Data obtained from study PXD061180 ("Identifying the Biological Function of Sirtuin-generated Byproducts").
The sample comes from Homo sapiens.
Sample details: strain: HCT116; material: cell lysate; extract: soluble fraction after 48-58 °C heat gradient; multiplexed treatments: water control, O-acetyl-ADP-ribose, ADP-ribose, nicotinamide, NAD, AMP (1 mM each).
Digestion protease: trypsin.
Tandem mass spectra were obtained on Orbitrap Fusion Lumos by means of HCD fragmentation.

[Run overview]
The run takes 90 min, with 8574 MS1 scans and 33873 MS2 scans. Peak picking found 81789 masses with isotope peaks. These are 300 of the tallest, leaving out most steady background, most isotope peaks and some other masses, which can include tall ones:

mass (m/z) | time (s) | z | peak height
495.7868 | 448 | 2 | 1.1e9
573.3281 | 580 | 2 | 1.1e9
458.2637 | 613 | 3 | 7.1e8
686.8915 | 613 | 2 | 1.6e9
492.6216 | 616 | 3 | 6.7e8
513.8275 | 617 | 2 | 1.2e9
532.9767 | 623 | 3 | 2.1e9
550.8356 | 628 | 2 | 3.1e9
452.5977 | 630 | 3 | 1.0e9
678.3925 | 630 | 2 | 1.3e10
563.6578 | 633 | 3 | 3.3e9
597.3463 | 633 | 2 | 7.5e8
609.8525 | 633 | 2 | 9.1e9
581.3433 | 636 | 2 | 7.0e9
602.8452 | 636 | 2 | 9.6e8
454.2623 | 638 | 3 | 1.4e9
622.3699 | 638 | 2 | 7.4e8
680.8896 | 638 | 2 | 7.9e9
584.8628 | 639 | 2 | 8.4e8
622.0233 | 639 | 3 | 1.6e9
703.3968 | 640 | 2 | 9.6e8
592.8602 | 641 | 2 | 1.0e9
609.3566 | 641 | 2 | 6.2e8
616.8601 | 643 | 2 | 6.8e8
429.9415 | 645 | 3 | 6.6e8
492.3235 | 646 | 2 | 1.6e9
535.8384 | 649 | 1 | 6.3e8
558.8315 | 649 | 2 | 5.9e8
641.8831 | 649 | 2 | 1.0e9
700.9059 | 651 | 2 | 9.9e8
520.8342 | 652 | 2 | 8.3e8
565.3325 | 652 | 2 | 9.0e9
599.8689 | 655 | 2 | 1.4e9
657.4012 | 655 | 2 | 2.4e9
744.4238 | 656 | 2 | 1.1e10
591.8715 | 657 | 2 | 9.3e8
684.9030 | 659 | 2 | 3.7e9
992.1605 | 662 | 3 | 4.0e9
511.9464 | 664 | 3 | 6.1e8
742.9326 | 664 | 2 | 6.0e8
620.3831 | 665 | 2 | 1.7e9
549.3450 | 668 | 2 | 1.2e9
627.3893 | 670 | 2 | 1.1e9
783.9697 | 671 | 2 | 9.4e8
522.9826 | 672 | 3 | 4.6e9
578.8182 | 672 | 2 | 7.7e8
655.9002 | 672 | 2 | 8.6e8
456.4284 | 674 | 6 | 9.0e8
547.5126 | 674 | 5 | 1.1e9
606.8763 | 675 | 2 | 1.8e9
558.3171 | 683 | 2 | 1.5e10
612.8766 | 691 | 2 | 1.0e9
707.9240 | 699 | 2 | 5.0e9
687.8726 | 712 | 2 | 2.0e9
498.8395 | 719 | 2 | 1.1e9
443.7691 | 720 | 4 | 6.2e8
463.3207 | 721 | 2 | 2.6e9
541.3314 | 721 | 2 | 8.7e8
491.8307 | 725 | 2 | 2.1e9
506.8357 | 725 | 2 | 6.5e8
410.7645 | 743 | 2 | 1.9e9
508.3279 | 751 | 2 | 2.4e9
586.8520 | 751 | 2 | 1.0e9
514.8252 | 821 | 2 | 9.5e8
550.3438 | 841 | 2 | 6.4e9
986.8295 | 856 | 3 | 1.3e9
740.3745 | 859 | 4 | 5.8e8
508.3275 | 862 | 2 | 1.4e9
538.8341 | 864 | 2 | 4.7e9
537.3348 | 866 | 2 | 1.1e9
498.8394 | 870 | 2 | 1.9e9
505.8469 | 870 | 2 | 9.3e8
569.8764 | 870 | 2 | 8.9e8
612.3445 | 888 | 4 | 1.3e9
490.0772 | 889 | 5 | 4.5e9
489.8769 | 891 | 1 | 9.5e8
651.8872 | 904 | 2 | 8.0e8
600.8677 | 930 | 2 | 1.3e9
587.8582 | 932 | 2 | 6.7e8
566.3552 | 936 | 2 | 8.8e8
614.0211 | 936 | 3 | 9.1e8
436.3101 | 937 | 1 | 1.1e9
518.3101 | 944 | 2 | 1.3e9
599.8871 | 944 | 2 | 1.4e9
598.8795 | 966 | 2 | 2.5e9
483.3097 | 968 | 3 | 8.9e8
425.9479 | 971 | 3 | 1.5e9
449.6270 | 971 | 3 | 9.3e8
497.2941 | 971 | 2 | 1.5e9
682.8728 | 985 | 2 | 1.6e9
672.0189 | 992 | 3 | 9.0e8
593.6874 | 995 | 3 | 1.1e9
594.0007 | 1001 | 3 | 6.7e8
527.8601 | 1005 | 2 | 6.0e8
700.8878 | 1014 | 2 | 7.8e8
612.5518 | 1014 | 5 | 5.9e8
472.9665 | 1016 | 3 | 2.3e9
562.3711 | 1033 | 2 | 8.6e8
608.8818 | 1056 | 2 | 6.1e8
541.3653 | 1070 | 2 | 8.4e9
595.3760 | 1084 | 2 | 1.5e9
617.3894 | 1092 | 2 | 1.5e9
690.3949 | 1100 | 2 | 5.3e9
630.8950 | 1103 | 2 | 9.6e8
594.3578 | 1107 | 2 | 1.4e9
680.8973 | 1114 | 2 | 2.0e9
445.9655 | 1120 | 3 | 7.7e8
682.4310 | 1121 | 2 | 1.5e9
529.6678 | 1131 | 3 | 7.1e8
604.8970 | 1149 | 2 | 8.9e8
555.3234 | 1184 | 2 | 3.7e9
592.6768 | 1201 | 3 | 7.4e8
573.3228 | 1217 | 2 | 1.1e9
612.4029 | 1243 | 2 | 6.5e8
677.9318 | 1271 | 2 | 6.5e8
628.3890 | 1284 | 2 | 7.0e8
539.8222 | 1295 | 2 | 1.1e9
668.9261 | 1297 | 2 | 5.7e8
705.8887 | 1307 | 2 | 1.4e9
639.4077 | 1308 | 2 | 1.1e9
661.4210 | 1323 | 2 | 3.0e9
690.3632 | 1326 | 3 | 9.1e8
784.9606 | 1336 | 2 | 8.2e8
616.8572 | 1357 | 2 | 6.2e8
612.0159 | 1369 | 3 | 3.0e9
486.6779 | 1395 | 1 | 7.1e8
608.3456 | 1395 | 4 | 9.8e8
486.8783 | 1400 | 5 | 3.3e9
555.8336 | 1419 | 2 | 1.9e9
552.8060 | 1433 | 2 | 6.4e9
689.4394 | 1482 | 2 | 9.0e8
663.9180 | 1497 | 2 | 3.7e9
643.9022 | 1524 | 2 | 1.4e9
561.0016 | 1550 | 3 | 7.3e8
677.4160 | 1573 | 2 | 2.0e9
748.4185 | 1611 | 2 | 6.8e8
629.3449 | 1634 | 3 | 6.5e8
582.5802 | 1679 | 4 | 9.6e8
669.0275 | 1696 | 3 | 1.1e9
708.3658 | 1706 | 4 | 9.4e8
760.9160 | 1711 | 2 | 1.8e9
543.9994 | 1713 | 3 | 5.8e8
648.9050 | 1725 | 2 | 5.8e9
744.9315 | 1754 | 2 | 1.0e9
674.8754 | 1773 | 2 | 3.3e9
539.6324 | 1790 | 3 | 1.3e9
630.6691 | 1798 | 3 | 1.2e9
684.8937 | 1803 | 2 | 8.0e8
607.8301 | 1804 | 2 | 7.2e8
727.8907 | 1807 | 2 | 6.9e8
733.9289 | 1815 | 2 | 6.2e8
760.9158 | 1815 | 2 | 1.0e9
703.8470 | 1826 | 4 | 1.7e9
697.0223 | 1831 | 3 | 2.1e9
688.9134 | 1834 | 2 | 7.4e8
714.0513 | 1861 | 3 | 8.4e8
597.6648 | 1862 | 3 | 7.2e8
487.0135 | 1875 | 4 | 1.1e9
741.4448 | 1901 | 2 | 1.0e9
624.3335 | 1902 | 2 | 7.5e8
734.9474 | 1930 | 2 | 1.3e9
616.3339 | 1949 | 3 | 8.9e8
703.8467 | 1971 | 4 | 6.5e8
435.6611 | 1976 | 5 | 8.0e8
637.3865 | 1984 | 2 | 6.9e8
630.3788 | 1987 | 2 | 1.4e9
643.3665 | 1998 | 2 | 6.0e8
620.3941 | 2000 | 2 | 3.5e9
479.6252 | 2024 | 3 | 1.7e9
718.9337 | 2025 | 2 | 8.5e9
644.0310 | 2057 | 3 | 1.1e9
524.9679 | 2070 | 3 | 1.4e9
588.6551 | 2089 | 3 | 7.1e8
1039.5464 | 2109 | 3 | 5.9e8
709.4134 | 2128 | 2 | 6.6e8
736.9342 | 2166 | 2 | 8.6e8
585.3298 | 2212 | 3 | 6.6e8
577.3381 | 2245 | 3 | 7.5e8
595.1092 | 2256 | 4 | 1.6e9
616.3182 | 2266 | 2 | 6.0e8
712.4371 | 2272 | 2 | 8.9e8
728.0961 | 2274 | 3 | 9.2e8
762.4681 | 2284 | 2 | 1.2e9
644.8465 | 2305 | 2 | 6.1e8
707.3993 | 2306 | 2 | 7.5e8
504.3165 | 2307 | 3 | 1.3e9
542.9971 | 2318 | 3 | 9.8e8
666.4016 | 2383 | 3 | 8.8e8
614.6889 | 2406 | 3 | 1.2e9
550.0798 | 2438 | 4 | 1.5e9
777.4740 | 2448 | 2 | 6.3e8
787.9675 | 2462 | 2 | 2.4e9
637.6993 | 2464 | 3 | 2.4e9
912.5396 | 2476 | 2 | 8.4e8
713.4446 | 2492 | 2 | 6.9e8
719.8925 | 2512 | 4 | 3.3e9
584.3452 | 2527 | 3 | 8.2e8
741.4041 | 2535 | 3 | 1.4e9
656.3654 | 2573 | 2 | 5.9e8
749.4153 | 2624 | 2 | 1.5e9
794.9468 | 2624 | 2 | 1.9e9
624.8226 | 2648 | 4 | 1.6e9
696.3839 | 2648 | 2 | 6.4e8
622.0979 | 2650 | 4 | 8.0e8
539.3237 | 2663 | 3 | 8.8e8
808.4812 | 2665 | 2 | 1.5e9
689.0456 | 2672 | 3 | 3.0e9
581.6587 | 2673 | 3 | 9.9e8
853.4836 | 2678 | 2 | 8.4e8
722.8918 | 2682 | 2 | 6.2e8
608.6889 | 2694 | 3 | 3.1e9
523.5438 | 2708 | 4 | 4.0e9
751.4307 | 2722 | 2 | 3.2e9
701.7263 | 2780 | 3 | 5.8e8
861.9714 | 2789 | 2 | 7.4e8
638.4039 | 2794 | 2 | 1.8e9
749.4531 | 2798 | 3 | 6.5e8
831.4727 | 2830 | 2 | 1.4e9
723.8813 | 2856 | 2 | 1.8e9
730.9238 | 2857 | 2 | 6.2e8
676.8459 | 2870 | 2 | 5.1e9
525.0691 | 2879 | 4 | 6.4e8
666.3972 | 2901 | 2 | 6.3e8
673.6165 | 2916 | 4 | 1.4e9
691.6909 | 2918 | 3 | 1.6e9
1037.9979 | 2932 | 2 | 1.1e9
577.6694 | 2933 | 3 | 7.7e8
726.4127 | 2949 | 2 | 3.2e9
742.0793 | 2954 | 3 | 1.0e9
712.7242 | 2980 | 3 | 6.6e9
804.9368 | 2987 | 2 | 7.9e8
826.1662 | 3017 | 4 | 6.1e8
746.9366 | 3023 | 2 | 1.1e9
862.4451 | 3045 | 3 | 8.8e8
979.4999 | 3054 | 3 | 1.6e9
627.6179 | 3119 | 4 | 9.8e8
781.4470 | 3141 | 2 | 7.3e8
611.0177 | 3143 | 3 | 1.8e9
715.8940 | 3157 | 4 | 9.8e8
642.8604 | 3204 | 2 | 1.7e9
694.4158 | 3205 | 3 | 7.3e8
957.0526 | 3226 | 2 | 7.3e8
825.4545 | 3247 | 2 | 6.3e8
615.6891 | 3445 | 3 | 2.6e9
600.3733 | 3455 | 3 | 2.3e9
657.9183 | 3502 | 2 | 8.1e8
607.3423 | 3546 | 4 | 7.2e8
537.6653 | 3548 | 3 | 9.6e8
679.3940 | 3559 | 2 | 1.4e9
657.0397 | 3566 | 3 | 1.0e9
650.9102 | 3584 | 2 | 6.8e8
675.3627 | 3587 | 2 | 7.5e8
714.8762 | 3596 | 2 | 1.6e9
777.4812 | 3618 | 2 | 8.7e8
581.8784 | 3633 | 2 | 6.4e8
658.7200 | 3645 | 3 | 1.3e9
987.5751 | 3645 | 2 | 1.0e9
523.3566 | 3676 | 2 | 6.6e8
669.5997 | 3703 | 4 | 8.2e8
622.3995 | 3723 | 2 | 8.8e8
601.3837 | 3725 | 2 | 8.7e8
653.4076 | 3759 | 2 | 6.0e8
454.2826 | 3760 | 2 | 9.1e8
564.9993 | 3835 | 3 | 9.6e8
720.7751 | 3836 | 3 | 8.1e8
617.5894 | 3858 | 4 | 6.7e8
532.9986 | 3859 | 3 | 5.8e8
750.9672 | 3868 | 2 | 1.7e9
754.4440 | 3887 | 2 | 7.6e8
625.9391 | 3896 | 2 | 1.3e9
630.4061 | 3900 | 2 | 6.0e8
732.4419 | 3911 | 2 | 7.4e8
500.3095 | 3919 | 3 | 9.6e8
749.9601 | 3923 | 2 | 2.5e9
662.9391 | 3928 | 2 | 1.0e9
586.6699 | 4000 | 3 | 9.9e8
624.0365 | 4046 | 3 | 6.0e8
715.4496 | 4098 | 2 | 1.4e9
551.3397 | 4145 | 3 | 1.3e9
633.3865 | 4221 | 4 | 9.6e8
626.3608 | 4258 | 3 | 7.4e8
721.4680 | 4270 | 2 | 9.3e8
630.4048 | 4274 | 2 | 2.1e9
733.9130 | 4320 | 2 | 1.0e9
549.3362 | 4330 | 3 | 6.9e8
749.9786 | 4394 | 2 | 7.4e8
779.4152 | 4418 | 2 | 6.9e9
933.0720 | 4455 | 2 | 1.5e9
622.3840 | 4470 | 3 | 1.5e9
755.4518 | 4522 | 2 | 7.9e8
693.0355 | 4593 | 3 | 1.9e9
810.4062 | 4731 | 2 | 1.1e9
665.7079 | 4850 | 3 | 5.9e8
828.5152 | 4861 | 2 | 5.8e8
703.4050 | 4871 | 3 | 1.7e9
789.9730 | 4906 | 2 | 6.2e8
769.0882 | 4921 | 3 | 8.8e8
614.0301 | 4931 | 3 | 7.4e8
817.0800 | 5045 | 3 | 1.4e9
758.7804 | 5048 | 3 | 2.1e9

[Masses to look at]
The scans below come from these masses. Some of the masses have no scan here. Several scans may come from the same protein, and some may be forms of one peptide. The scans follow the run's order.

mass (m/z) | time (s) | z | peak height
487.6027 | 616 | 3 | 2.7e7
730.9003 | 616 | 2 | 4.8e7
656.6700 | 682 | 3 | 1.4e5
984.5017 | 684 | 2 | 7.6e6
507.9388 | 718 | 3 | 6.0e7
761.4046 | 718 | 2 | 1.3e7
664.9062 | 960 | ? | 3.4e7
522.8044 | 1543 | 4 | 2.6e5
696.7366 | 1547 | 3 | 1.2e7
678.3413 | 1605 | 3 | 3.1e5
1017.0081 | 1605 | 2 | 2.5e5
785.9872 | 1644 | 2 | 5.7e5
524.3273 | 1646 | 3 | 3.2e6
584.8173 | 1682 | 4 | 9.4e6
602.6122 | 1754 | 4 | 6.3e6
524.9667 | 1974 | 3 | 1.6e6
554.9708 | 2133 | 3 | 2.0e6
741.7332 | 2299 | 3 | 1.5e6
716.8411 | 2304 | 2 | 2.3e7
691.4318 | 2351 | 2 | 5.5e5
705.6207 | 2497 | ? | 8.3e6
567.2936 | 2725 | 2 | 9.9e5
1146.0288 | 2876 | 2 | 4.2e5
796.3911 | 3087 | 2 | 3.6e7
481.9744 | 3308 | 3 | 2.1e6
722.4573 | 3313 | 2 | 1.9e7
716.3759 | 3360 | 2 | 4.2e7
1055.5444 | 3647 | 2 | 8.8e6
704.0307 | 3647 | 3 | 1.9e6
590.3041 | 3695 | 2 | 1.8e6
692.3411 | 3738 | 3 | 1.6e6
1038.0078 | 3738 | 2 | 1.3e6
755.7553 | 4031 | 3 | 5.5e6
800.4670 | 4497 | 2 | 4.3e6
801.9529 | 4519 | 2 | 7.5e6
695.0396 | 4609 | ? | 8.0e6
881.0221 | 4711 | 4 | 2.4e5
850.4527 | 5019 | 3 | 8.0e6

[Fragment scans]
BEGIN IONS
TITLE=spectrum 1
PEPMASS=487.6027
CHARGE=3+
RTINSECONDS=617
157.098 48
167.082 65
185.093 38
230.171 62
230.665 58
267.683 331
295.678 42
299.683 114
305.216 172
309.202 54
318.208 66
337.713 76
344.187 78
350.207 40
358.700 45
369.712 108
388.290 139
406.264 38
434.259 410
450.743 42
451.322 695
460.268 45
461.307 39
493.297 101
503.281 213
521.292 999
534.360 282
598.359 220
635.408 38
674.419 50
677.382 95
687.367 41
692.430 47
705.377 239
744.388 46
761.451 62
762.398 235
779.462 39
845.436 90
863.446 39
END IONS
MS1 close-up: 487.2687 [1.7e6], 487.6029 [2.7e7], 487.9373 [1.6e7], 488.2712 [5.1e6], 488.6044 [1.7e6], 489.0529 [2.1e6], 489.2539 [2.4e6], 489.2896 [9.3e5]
Matched peaks: {"int(SP-CO)": 157.098, "int(SP-H2O)": 167.082, "int(SP)": 185.093, "y2-CH4SO²⁺": 267.683, "y2²⁺": 299.683, "intact tag": 305.216, "y3-CH4SO²⁺": 318.208, "y3²⁺": 350.207, "y4-H2O²⁺": 369.712, "a1": 406.264, "b1": 434.259, "y1": 451.322, "a2": 493.297, "b2-H2O": 503.281, "b2": 521.292, "y2-CH4SO": 534.360, "y2": 598.359, "y3-CH4SO": 635.408, "a4": 677.382, "b4-H2O": 687.367, "y4-CH4SO": 692.430, "b4": 705.377, "b5-H2O": 744.388, "b5": 762.398, "y5-CH4SO": 779.462, "b6-H2O": 845.436, "b6": 863.446}
Sequences that fit:
- (tmtpro)-ESPSGTM(ox)K(tmtpro), 99%

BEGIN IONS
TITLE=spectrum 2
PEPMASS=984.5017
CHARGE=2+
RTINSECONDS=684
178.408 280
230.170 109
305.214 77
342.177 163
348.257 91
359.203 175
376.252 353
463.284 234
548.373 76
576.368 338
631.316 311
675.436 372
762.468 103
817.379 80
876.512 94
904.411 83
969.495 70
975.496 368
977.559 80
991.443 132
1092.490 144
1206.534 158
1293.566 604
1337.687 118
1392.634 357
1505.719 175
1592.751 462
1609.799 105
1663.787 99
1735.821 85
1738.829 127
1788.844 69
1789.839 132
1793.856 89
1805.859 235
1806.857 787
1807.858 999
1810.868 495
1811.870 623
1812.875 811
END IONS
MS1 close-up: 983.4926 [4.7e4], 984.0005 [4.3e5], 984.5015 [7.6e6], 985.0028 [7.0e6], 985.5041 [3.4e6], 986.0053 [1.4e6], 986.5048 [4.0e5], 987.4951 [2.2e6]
Matched peaks: {"intact tag": 305.214, "y3-NH3": 342.177, "a1": 348.257, "y3": 359.203, "b1": 376.252, "b2": 463.284, "a3": 548.373, "b3": 576.368, "y6": 631.316, "b4": 675.436, "b5": 762.468, "y8": 817.379, "b6": 876.512, "y9": 904.411, "prec-H2O²⁺": 975.496, "b7": 977.559, "y10": 991.443, "y11": 1092.490, "y12": 1206.534, "y13": 1293.566, "b11": 1337.687, "y14": 1392.634, "y15": 1505.719, "y16": 1592.751, "b14": 1609.799}
Sequences that fit:
- (tmtpro)-ASLVSNTSSGEGSQPSR, 99%

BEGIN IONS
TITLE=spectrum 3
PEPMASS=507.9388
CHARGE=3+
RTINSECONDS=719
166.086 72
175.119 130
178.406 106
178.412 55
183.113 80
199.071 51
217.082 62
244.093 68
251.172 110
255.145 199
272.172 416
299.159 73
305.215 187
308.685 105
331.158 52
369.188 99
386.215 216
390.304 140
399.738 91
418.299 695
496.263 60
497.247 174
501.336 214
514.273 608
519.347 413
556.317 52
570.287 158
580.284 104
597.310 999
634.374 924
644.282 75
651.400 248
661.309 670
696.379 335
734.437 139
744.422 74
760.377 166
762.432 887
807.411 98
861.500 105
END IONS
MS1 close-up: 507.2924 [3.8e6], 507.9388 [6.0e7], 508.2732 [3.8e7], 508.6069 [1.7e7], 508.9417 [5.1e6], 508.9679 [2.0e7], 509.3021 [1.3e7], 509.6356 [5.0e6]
Matched peaks: {"y1": 175.119, "int(TD-H2O)": 199.071, "int(TD)": 217.082, "int(DQ)": 244.093, "y2-NH3": 255.145, "y2": 272.172, "y5-CH4SO²⁺": 299.159, "intact tag": 305.215, "y5²⁺": 331.158, "y3-NH3": 369.188, "y3": 386.215, "a1": 390.304, "b1": 418.299, "y4-H2O": 496.263, "y4-NH3": 497.247, "b2-H2O": 501.336, "y4": 514.273, "b2": 519.347, "y5-CH4SO": 597.310, "b3": 634.374, "y5-NH3": 644.282, "y5": 661.309, "y6-CH4SO": 696.379, "a4": 734.437, "b4-H2O": 744.422, "y6": 760.377, "b4": 762.432, "b5": 861.500}
Sequences that fit:
- (tmtpro)-LTDQVM(ox)QNPR, 99%

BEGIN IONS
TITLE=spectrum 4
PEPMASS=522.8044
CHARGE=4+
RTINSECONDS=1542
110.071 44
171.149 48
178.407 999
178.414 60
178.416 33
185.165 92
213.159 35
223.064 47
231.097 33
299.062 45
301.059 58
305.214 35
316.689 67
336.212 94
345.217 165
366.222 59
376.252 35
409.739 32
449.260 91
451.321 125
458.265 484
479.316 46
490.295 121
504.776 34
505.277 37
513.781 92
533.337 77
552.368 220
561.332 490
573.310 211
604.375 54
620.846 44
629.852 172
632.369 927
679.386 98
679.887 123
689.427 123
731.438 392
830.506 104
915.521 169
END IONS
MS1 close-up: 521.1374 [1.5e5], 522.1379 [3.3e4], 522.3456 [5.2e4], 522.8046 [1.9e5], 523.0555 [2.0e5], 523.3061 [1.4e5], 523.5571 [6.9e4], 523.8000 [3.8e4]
Matched peaks: {"imm H": 110.071, "int(VI-CO)": 185.165, "int(VI)": 213.159, "int(TE)": 231.097, "intact tag": 305.214, "y3-H2O²⁺": 336.212, "y3²⁺": 345.217, "b1": 376.252, "y4²⁺": 409.739, "y5-H2O²⁺": 449.260, "y1": 451.321, "y5²⁺": 458.265, "b3": 490.295, "y6-H2O²⁺": 513.781, "a4": 533.337, "y2": 552.368, "b4": 561.332, "y7²⁺": 573.310, "a5": 604.375, "y8-H2O²⁺": 620.846, "y8²⁺": 629.852, "b5": 632.369, "y9²⁺": 679.386, "y9²⁺ 13C": 679.887, "y3": 689.427, "b6": 731.438, "b7": 830.506, "y5": 915.521}
Sequences that fit:
- (tmtpro)-AGGAAVVITEPEHTK(tmtpro), 99%

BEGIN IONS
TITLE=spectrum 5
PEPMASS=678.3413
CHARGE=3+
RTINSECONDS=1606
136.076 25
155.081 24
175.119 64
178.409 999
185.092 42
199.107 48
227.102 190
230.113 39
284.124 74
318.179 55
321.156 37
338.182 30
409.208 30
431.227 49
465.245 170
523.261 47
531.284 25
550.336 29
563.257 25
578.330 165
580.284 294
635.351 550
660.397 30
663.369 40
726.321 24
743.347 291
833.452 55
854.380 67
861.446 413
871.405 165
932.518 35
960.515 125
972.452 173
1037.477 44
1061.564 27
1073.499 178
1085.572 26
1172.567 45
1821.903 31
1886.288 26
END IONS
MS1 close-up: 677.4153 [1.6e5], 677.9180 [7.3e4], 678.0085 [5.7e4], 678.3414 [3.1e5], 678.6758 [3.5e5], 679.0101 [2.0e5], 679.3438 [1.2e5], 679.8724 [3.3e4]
Matched peaks: {"imm Y": 136.076, "int(GP)": 155.081, "y1": 175.119, "int(PE-CO)": 199.107, "int(PE)": 227.102, "int(TQ)": 230.113, "int(GPE)": 284.124, "y2-NH3": 321.156, "y2": 338.182, "b1": 465.245, "y4": 523.261, "a2": 550.336, "y5-NH3": 563.257, "b2": 578.330, "y5": 580.284, "b3": 635.351, "y6-NH3": 726.321, "y6": 743.347, "a5": 833.452, "y7-NH3": 854.380, "b5": 861.446, "y7": 871.405, "a6": 932.518, "b6": 960.515, "y8": 972.452, "b7": 1061.564, "y9": 1073.499, "y10": 1172.567}
Sequences that fit:
- (tmtpro)-C(cam)LGPEVTTQYGGQYR, 99%

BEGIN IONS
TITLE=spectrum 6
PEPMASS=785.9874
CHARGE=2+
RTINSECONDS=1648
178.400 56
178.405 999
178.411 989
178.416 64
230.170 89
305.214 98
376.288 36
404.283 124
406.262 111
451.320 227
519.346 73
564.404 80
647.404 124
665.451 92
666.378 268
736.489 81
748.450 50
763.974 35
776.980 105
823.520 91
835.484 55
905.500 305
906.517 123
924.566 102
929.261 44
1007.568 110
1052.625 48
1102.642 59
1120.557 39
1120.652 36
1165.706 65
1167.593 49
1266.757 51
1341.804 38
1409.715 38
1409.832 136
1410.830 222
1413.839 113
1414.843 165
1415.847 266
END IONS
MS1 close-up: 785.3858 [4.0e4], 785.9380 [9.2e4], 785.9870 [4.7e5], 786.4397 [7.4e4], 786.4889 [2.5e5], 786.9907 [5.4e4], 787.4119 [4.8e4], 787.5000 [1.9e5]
Matched peaks: {"intact tag": 305.214, "b1": 406.262, "y1": 451.320, "b2": 519.346, "y2": 564.404, "b3": 647.404, "y3": 665.451, "y4": 736.489, "b4": 748.450, "prec-H2O²⁺": 776.980, "y5": 823.520, "b5": 835.484, "b6": 906.517, "y6": 924.566, "b7": 1007.568, "y7": 1052.625, "b8-H2O": 1102.642, "b8": 1120.652, "y8": 1165.706}
Sequences that fit:
- (tmtpro)-TLQTSATLK(tmtpro), 99%

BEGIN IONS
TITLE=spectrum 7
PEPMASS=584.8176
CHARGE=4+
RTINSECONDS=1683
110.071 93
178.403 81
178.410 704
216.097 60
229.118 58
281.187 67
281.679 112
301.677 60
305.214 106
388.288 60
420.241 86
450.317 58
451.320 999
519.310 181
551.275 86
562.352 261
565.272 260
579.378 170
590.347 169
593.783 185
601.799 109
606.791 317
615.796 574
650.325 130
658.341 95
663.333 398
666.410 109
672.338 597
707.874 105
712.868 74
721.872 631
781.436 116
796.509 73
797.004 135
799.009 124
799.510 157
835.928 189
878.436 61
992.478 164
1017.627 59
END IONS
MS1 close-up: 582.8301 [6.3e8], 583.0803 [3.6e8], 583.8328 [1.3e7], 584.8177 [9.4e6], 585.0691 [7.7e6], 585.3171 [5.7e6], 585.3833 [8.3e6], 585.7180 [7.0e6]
Matched peaks: {"imm H": 110.071, "int(SQ)": 216.097, "int(LD)": 229.118, "y2-NH3²⁺": 281.679, "intact tag": 305.214, "b1": 420.241, "y1": 451.320, "b2": 519.310, "a3": 562.352, "b8²⁺": 565.272, "y2": 579.378, "b3": 590.347, "b9-H2O²⁺": 606.791, "b9²⁺": 615.796, "b10-H2O²⁺": 663.333, "y3": 666.410, "b10²⁺": 672.338, "b11-H2O²⁺": 712.868, "b11²⁺": 721.872, "y4": 781.436, "b13²⁺": 835.928, "b6": 878.436, "b7": 992.478}
Sequences that fit:
- (tmtpro)-DVAC(cam)GANHTLVLDSQK(tmtpro), 99%

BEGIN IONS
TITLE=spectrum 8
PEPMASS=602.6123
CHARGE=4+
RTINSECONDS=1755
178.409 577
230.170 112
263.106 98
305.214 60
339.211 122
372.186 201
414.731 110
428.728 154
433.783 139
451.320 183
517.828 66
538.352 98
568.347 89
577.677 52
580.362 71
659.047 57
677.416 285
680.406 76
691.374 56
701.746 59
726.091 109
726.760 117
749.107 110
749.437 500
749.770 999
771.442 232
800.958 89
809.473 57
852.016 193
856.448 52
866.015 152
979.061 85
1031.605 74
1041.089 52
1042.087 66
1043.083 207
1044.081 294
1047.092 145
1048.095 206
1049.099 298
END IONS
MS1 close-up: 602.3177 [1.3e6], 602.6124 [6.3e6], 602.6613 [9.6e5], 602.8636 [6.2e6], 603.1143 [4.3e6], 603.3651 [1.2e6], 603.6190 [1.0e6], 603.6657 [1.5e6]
Matched peaks: {"intact tag": 305.214, "y3²⁺": 339.211, "b2²⁺": 433.783, "y1": 451.320, "b4²⁺": 517.828, "b10³⁺": 577.677, "y2": 580.362, "y3": 677.416, "b6-NH3²⁺": 680.406, "y11²⁺": 771.442, "b9-NH3²⁺": 800.958, "b9²⁺": 809.473, "b10²⁺": 866.015, "b12²⁺": 979.061, "y7": 1031.605}
Sequences that fit:
- (tmtpro)-K(tmtpro)EPAWRPSGIPEK(tmtpro), 99%

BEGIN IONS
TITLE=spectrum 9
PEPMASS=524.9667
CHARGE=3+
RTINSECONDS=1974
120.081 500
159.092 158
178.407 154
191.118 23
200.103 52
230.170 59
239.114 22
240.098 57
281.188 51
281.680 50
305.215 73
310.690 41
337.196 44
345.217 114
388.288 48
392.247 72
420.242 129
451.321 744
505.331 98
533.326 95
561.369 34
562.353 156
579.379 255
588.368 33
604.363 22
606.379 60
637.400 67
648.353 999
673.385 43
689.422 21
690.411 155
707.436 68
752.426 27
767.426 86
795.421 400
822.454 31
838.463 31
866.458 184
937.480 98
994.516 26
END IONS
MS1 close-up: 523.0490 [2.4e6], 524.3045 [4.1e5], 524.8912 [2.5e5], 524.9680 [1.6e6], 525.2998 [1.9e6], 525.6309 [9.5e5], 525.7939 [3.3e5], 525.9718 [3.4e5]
Matched peaks: {"imm F": 120.081, "int(AQ)": 200.103, "y2-NH3²⁺": 281.680, "intact tag": 305.215, "a1": 392.247, "b1": 420.242, "y1": 451.321, "a2": 505.331, "b2": 533.326, "y2-H2O": 561.369, "y2-NH3": 562.353, "y2": 579.379, "b3": 648.353, "y3-NH3": 690.411, "y3": 707.436, "a4": 767.426, "b4": 795.421, "a5": 838.463, "b5": 866.458, "b6": 994.516}
Sequences that fit:
- (tmtpro)-DLDFAQQK(tmtpro), 99%

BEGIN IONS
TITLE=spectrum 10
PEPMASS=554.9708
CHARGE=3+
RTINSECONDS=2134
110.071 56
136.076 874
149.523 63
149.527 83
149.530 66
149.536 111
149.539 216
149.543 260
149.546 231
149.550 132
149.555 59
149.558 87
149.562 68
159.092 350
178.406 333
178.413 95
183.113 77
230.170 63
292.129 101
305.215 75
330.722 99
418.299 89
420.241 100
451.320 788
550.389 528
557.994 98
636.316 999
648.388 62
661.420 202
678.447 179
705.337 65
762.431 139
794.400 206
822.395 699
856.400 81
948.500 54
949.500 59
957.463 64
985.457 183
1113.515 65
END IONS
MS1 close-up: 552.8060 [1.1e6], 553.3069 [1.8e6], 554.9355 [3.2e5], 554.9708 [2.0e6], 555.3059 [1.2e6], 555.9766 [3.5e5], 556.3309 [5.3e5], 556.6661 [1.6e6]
Matched peaks: {"imm Y": 136.076, "imm W": 159.092, "int(YQ)": 292.129, "intact tag": 305.215, "b1": 420.241, "y1": 451.320, "y2": 550.389, "b3": 636.316, "y3-NH3": 661.420, "y3": 678.447, "a4": 794.400, "b4": 822.395, "a5": 957.463, "b5": 985.457, "b6": 1113.515}
Sequences that fit:
- (tmtpro)-DTDWYQVK(tmtpro), 99%

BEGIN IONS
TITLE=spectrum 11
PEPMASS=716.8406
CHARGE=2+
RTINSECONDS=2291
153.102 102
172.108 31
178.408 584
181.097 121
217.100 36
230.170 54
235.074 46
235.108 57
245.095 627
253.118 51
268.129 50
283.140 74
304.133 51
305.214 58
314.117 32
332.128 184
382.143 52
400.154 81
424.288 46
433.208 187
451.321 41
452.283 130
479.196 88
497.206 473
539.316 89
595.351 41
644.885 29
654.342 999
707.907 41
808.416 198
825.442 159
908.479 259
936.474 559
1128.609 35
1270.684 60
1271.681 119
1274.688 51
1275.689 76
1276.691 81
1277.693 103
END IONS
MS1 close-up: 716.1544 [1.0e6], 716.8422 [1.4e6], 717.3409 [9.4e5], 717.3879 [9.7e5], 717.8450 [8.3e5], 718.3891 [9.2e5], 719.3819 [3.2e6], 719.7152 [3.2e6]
Matched peaks: {"int(PM(ox)-CO)": 217.100, "int(M(ox)S)": 235.074, "y2-H2O": 235.108, "int(PM(ox))": 245.095, "y2": 253.118, "int(PGQ)": 283.140, "intact tag": 305.214, "int(PM(ox)S-H2O)": 314.117, "int(PM(ox)S)": 332.128, "y3-H2O": 382.143, "y3": 400.154, "a1": 424.288, "y4-CH4SO": 433.208, "b1": 452.283, "y4-H2O": 479.196, "y4": 497.206, "b2": 539.316, "b3": 654.342, "b5": 808.416, "a6": 908.479, "b6": 936.474}
Sequences that fit:
- (tmtpro)-FSDPGQPM(ox)SF, 99%

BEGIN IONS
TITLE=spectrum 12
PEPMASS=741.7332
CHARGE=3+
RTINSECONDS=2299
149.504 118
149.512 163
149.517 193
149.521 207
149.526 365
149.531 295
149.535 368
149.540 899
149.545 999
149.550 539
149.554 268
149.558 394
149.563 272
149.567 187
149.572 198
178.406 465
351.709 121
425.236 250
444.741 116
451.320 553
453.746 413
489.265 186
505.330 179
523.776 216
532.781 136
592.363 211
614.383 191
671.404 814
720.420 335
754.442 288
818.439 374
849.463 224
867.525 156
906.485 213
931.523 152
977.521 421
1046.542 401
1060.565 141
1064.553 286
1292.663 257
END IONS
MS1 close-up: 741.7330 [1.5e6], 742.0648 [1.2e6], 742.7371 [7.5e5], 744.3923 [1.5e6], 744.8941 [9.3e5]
Matched peaks: {"y1": 451.320, "b2": 505.330, "b3": 592.363, "y2": 614.383, "y3": 671.404, "b4": 720.420, "y4-CH4SO": 754.442, "y4": 818.439, "b5": 849.463, "y5-CH4SO": 867.525, "b6": 906.485, "y5": 931.523, "b7": 977.521, "b8-H2O": 1046.542, "y6": 1060.565, "b8": 1064.553, "b10": 1292.663}
Sequences that fit:
- (tmtpro)-SLSQEGASVEIM(ox)GYK(tmtpro), 99%

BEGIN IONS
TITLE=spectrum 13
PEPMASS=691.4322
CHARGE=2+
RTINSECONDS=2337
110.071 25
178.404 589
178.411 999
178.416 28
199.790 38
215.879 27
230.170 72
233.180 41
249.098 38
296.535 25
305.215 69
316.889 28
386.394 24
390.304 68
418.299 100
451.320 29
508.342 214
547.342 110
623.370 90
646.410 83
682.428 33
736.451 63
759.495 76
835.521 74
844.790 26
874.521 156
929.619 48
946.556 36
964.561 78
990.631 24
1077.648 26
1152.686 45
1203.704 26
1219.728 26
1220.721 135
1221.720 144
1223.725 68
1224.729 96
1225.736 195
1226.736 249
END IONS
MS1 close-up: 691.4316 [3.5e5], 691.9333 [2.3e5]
Matched peaks: {"intact tag": 305.215, "a1": 390.304, "b1": 418.299, "y1": 451.320, "y2": 508.342, "b2": 547.342, "y3": 623.370, "b3": 646.410, "prec-H2O²⁺": 682.428, "y4": 736.451, "b4": 759.495, "y5": 835.521, "b5": 874.521, "y6-H2O": 946.556, "y6": 964.561}
Sequences that fit:
- (tmtpro)-IEVIDGK(tmtpro), 80%
- (tmtpro)-LEVLDGK(tmtpro), 15%

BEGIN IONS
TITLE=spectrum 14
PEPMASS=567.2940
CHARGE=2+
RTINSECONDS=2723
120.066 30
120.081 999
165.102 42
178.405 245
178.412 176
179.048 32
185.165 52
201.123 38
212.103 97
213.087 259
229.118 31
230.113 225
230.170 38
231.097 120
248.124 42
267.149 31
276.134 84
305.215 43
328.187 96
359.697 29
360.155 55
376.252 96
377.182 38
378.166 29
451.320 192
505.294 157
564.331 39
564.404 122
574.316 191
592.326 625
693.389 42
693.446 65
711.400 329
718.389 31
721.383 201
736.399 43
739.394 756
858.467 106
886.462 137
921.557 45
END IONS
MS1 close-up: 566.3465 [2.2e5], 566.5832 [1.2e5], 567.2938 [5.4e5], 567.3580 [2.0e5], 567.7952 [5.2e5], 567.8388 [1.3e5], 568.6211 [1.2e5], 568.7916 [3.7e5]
Matched peaks: {"y1": 120.066, "imm F": 120.081, "y2-H2O": 230.113, "y2-NH3": 231.097, "y2": 248.124, "int(FQ)": 276.134, "intact tag": 305.215, "b1": 376.252, "y3-H2O": 377.182, "y3-NH3": 378.166, "b2": 505.294, "a3": 564.331, "b3-H2O": 574.316, "b3": 592.326, "a4": 711.400, "b4-H2O": 721.383, "b4": 739.394, "a5": 858.467, "b5": 886.462}
Sequences that fit:
- (tmtpro)-AESFFQT, 99%

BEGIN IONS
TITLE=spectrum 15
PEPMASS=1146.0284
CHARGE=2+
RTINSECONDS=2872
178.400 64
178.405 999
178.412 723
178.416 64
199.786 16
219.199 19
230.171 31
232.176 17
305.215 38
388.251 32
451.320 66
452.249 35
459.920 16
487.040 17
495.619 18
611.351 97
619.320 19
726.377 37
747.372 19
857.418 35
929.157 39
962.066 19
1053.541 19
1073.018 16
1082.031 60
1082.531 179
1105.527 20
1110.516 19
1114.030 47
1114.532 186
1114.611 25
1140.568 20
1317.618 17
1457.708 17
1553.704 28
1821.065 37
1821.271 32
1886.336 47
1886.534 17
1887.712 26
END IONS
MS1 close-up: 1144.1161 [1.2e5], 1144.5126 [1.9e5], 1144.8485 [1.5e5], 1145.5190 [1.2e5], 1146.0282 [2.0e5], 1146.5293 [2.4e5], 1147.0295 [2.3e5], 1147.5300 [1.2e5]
Matched peaks: {"intact tag": 305.215, "y1": 451.320, "b1": 452.249, "y2": 611.351, "b3-CH4SO": 619.320, "y3": 726.377, "y4": 857.418, "y6-CH4SO": 1053.541, "b8-CH4SO": 1110.516, "prec-CH4SO²⁺": 1114.030, "y7-CH4SO": 1140.568}
Sequences that fit:
- (tmtpro)-M(ox)AC(cam)GAEFSM(ox)IMDC(cam)K(tmtpro), 85%

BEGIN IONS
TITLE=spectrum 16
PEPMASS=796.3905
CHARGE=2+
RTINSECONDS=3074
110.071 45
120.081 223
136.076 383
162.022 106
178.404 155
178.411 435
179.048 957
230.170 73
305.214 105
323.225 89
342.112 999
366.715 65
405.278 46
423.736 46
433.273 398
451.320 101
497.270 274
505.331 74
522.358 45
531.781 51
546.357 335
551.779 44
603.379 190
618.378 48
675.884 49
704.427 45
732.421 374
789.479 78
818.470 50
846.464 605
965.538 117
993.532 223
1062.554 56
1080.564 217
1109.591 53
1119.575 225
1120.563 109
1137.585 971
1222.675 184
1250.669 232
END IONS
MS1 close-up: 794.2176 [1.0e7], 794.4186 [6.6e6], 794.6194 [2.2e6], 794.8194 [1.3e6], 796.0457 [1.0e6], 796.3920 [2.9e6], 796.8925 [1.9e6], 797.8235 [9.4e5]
Matched peaks: {"imm F": 120.081, "imm Y": 136.076, "y1": 179.048, "intact tag": 305.214, "y2": 342.112, "a1": 405.278, "b1": 433.273, "b2": 546.357, "b3": 603.379, "a4": 704.427, "b4": 732.421, "a5": 818.470, "b5": 846.464, "a6": 965.538, "b6": 993.532, "b7-H2O": 1062.554, "b7": 1080.564, "a8": 1109.591, "b8-H2O": 1119.575, "b8-NH3": 1120.563, "b8": 1137.585, "a9": 1222.675, "b9": 1250.669}
Sequences that fit:
- (tmtpro)-QLGENFSGIYC(cam), 99%

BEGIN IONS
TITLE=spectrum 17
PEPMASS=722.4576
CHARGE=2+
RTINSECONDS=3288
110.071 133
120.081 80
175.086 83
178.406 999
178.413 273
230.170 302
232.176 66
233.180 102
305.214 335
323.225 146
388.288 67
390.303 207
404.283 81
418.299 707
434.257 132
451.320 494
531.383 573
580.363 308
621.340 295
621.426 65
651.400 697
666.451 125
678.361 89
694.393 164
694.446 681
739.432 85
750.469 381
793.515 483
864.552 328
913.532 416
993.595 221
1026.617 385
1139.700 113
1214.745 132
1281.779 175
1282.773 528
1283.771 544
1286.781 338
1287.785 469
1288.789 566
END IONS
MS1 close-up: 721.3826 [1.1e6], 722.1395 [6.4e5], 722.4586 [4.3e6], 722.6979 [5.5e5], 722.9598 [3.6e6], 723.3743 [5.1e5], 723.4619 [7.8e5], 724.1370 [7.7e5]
Matched peaks: {"intact tag": 305.214, "a1": 390.303, "b1": 418.299, "y1": 451.320, "b2": 531.383, "y2": 580.363, "y3": 651.400, "a3": 666.451, "b3": 694.446, "y4": 750.469, "b4": 793.515, "b5": 864.552, "y5": 913.532, "b6": 993.595, "y6": 1026.617}
Sequences that fit:
- (tmtpro)-LLYVAEK(tmtpro), 99%

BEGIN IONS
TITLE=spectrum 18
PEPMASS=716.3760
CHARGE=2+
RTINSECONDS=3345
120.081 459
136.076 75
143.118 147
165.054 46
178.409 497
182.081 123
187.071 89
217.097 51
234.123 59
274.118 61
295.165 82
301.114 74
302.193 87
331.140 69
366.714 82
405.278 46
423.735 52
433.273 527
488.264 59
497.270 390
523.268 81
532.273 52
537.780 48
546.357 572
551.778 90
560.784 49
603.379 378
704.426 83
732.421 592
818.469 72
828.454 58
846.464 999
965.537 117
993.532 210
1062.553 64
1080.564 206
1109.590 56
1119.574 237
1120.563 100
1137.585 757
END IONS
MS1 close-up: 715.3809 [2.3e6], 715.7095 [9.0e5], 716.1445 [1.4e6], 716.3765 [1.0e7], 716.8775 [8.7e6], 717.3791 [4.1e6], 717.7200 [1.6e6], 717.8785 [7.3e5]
Relative to scan 16, the neutral mass is about 160.03 Da lighter. Recurring here: scan 16's b1, b2, b3, b4, b5, b6, b7 and b8. Moved by the same mass: scan 16's y2 to 182.081 (y1 here).
Matched peaks: {"imm F": 120.081, "imm Y": 136.076, "y1": 182.081, "int(GE)": 187.071, "y2": 295.165, "int(GEN)": 301.114, "a1": 405.278, "b1": 433.273, "b2": 546.357, "b3": 603.379, "a4": 704.426, "b4": 732.421, "a5": 818.469, "b5-H2O": 828.454, "b5": 846.464, "a6": 965.537, "b6": 993.532, "b7-H2O": 1062.553, "b7": 1080.564, "a8": 1109.590, "b8-H2O": 1119.574, "b8-NH3": 1120.563, "b8": 1137.585}
Sequences that fit:
- (tmtpro)-QLGENFSGIY, 99%

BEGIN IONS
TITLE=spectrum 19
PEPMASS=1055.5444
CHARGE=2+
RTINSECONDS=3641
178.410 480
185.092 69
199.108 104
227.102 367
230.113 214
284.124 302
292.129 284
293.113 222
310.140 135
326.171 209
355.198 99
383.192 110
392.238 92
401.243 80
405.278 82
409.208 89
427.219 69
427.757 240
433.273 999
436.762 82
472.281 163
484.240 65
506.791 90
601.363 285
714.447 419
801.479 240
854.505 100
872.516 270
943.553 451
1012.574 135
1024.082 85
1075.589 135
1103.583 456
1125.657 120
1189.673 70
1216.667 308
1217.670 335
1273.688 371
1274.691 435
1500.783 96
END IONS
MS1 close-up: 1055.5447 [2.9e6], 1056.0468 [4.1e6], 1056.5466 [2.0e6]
Matched peaks: {"int(PE-CO)": 199.108, "int(PE)": 227.102, "int(TQ)": 230.113, "int(GPE)": 284.124, "y2-H2O": 292.129, "y2-NH3": 293.113, "y2": 310.140, "int(PEV)": 326.171, "int(GPEV)": 383.192, "a1": 405.278, "int(PEVT)": 427.219, "b1": 433.273, "b3": 601.363, "b4": 714.447, "b5": 801.479, "b6-H2O": 854.505, "b6": 872.516, "b7": 943.553, "a8": 1075.589, "b8": 1103.583, "b9": 1216.667, "b9 13C": 1217.670, "b10": 1273.688, "b10 13C": 1274.691}
Sequences that fit:
- (tmtpro)-QPALSAAC(cam)LGPEVTTQY, 99%

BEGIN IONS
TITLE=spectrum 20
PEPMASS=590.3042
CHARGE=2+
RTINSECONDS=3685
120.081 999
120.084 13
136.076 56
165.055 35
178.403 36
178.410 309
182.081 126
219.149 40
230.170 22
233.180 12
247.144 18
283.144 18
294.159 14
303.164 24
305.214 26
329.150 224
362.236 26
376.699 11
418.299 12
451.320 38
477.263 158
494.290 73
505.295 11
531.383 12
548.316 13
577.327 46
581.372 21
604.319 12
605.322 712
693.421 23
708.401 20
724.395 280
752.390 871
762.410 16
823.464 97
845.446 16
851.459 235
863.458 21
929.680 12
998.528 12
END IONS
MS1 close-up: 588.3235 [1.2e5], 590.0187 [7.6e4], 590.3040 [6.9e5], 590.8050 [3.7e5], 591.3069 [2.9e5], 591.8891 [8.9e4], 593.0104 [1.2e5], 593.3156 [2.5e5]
Matched peaks: {"imm F": 120.081, "imm Y": 136.076, "y1": 182.081, "int(FV-CO)": 219.149, "int(FV)": 247.144, "intact tag": 305.214, "y2": 329.150, "b1": 362.236, "b2": 477.263, "a3": 577.327, "b3": 605.322, "a4": 724.395, "b4": 752.390, "a5": 823.464, "b5": 851.459, "b6": 998.528}
Sequences that fit:
- (tmtpro)-GDQFVFY, 99%

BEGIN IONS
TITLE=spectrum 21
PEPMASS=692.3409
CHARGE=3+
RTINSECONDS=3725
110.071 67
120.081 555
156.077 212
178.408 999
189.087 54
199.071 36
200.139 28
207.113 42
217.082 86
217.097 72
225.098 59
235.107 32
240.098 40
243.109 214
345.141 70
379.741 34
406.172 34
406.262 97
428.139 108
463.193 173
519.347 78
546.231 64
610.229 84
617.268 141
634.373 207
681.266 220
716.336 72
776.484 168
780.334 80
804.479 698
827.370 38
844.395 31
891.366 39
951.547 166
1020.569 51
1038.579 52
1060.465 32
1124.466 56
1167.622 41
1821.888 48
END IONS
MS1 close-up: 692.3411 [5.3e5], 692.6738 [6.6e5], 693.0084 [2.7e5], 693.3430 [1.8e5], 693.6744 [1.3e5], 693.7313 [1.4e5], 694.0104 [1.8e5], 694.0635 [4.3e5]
Matched peaks: {"imm H": 110.071, "imm F": 120.081, "y1": 156.077, "int(SE-CO)": 189.087, "int(SE-H2O)": 199.071, "int(FS-CO)": 207.113, "int(SE)": 217.082, "int(FS-H2O)": 217.097, "y2-H2O": 225.098, "int(FS)": 235.107, "y2": 243.109, "int(SEQ)": 345.141, "y3": 406.172, "b1": 406.262, "y4": 463.193, "b2": 519.347, "y5-CH4SO": 546.231, "y5": 610.229, "y6-CH4SO": 617.268, "b3": 634.373, "y6": 681.266, "y7-CH4SO": 716.336, "a5": 776.484, "y7": 780.334, "b5": 804.479, "y8-CH4SO": 844.395, "y8-NH3": 891.366, "b6": 951.547, "b7-H2O": 1020.569, "b7": 1038.579, "y10-CH4SO": 1060.465, "y10": 1124.466, "b8": 1167.622}
Sequences that fit:
- (tmtpro)-TLDGIFSEQVAM(ox)GYSH, 99%

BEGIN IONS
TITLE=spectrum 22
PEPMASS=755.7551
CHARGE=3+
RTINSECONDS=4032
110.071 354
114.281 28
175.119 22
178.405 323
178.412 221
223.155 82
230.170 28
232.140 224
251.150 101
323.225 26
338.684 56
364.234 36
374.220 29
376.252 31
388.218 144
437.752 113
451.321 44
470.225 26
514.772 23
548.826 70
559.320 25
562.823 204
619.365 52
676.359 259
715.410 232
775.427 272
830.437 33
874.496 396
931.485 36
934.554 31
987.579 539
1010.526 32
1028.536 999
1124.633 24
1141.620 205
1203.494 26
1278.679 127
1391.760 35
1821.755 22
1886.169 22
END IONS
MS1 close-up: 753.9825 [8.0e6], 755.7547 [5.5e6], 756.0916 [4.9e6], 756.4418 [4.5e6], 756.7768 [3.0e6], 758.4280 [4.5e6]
Matched peaks: {"imm H": 110.071, "y1": 175.119, "int(LH-CO)": 223.155, "y2": 232.140, "int(LH)": 251.150, "int(LHL)": 364.234, "b1": 376.252, "int(PTDGV)": 470.225, "y10²⁺": 514.772, "y5": 559.320, "b8²⁺": 562.823, "b9²⁺": 619.365, "b4": 676.359, "y7": 715.410, "b5": 775.427, "y8": 830.437, "b6": 874.496, "y9": 931.485, "b7": 987.579, "y10-H2O": 1010.526, "y10": 1028.536, "b8": 1124.633, "y11": 1141.620, "y12": 1278.679, "y13": 1391.760}
Sequences that fit:
- (tmtpro)-AGQDVVLHLPTDGVVLDGR, 99%

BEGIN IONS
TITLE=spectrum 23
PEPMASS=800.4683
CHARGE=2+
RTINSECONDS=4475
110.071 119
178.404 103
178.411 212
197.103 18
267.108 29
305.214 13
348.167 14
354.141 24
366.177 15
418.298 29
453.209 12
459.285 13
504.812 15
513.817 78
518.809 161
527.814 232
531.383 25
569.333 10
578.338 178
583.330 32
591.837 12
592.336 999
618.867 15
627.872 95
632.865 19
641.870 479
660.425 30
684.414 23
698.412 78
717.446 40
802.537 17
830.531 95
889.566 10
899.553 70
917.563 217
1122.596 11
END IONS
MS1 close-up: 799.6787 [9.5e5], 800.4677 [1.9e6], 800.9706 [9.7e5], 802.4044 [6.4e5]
Matched peaks: {"imm H": 110.071, "int(HE)": 267.108, "intact tag": 305.214, "int(HEV-H2O)": 348.167, "int(SHE)": 354.141, "int(HEV)": 366.177, "b1": 418.298, "int(SHEV)": 453.209, "b7-H2O²⁺": 518.809, "b7²⁺": 527.814, "b2": 531.383, "b8-H2O²⁺": 583.330, "b8²⁺": 592.336, "b9-H2O²⁺": 632.865, "b9²⁺": 641.870, "b3": 660.425, "b10²⁺": 698.412, "b4": 717.446, "a5": 802.537, "b5": 830.531, "a6": 889.566, "b6-H2O": 899.553, "b6": 917.563}
Sequences that fit:
- (tmtpro)-LIEGLSHEVIVS, 99%

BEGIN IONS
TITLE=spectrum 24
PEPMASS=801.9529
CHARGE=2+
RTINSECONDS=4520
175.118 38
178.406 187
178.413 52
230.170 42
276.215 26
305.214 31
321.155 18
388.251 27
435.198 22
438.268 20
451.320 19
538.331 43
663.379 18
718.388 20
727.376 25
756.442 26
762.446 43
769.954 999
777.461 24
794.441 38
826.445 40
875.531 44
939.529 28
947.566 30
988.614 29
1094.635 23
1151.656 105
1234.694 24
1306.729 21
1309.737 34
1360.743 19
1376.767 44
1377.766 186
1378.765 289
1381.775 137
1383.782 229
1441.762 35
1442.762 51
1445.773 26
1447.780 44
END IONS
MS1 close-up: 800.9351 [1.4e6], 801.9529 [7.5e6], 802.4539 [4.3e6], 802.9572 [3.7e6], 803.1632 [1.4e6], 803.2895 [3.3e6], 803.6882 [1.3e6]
Matched peaks: {"y1": 175.118, "intact tag": 305.214, "y2-NH3": 321.155, "y3-NH3": 435.198, "b4-CH4SO": 663.379, "b4": 727.376, "b5-CH4SO": 762.446, "prec-CH4SO²⁺": 769.954, "y6": 777.461, "b5": 826.445, "b6-CH4SO": 875.531, "b6": 939.529, "y8": 947.566, "b7-CH4SO": 988.614, "y9": 1094.635, "y10": 1151.656}
Sequences that fit:
- (tmtpro)-M(ox)GFAVLLVNYR, 90%

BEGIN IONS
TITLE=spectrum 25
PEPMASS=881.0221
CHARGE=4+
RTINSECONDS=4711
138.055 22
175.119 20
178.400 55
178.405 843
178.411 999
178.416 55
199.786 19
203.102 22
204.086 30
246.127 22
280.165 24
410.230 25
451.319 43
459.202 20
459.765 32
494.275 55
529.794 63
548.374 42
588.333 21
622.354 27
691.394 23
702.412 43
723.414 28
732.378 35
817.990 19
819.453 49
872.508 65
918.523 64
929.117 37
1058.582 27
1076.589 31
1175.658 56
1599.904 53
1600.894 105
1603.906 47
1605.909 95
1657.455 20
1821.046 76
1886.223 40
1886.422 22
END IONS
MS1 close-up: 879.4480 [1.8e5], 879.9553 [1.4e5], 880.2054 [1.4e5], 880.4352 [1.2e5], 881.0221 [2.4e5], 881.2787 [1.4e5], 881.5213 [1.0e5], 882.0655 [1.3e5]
Matched peaks: no ion series assigned
Sequences that fit: no peptide assigned

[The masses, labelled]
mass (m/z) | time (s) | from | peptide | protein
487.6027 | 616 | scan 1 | (tmtpro)-ESPSGTM(ox)K(tmtpro) | APEH
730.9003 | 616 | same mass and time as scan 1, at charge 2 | (tmtpro)-ESPSGTM(ox)K(tmtpro) | APEH
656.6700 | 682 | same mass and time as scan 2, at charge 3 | (tmtpro)-ASLVSNTSSGEGSQPSR | UBQLN1
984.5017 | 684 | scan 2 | (tmtpro)-ASLVSNTSSGEGSQPSR | UBQLN1
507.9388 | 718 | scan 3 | (tmtpro)-LTDQVM(ox)QNPR | NAP1L4
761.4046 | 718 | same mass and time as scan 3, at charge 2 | (tmtpro)-LTDQVM(ox)QNPR | NAP1L4
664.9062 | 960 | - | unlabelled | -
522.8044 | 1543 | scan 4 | (tmtpro)-AGGAAVVITEPEHTK(tmtpro) | RCC2
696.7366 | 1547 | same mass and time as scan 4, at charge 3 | (tmtpro)-AGGAAVVITEPEHTK(tmtpro) | RCC2
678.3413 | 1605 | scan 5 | (tmtpro)-C(cam)LGPEVTTQYGGQYR | APEH
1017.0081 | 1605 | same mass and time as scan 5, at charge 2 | (tmtpro)-C(cam)LGPEVTTQYGGQYR | APEH
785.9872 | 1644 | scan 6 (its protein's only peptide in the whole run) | (tmtpro)-TLQTSATLK(tmtpro) | SCAP (rests on one peptide)
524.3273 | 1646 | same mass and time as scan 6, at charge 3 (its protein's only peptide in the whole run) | (tmtpro)-TLQTSATLK(tmtpro) | SCAP (rests on one peptide)
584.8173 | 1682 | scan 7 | (tmtpro)-DVAC(cam)GANHTLVLDSQK(tmtpro) | RCC2
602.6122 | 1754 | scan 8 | (tmtpro)-K(tmtpro)EPAWRPSGIPEK(tmtpro) | PMF1
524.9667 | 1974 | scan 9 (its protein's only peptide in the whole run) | (tmtpro)-DLDFAQQK(tmtpro) | SUGP2 (rests on one peptide)
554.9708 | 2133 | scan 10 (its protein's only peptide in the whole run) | (tmtpro)-DTDWYQVK(tmtpro) | HECA (rests on one peptide)
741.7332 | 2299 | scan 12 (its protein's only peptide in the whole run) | (tmtpro)-SLSQEGASVEIM(ox)GYK(tmtpro) | APOBEC3F (rests on one peptide)
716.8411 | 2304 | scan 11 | (tmtpro)-FSDPGQPM(ox)SF | NAP1L4
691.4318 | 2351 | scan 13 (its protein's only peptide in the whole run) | (tmtpro)-IEVIDGK(tmtpro) (I or L uncertain) | GTF2E2 (or a close relative) (rests on one peptide)
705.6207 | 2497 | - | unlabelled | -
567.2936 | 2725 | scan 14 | (tmtpro)-AESFFQT | APEH
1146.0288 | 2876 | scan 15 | (tmtpro)-M(ox)AC(cam)GAEFSM(ox)IMDC(cam)K(tmtpro) | RCC2
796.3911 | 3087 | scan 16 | (tmtpro)-QLGENFSGIYC(cam) | APEH
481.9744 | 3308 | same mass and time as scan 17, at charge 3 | (tmtpro)-LLYVAEK(tmtpro) | APEH
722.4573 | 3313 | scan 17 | (tmtpro)-LLYVAEK(tmtpro) | APEH
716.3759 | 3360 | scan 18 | (tmtpro)-QLGENFSGIY | APEH
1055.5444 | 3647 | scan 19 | (tmtpro)-QPALSAAC(cam)LGPEVTTQY | APEH
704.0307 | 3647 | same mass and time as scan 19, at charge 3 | (tmtpro)-QPALSAAC(cam)LGPEVTTQY | APEH
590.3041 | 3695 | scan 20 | (tmtpro)-GDQFVFY | APEH
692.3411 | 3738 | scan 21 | (tmtpro)-TLDGIFSEQVAM(ox)GYSH | RCC2
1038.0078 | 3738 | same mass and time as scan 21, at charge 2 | (tmtpro)-TLDGIFSEQVAM(ox)GYSH | RCC2
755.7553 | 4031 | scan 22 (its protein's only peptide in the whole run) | (tmtpro)-AGQDVVLHLPTDGVVLDGR | LRP11 (rests on one peptide)
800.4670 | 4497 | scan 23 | (tmtpro)-LIEGLSHEVIVS | RCC2
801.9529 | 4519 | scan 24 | (tmtpro)-M(ox)GFAVLLVNYR | APEH
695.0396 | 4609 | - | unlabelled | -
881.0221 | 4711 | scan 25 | unlabelled | -
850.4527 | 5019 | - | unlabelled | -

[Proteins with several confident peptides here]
- Scans 1, 5, 14, 16, 17, 18, 19, 20 and 24: 9 peptides of Acylamino-acid-releasing enzyme (APEH, P13798). These scans cover residues 23-44, 96-103, 162-168, 173-179, 203-209, 351-361 and 528-538 of its 732 residues.
- Scans 3 and 11: 2 peptides of Nucleosome assembly protein 1-like 4 (NAP1L4, Q99733). These scans cover residues 27-36 and 195-204 of its 375 residues.
- Scans 4, 7, 15, 21 and 23: 5 peptides of Protein RCC2 (RCC2, Q9P258). These scans cover residues 78-92, 195-206, 259-272, 334-349 and 480-495 of its 522 residues.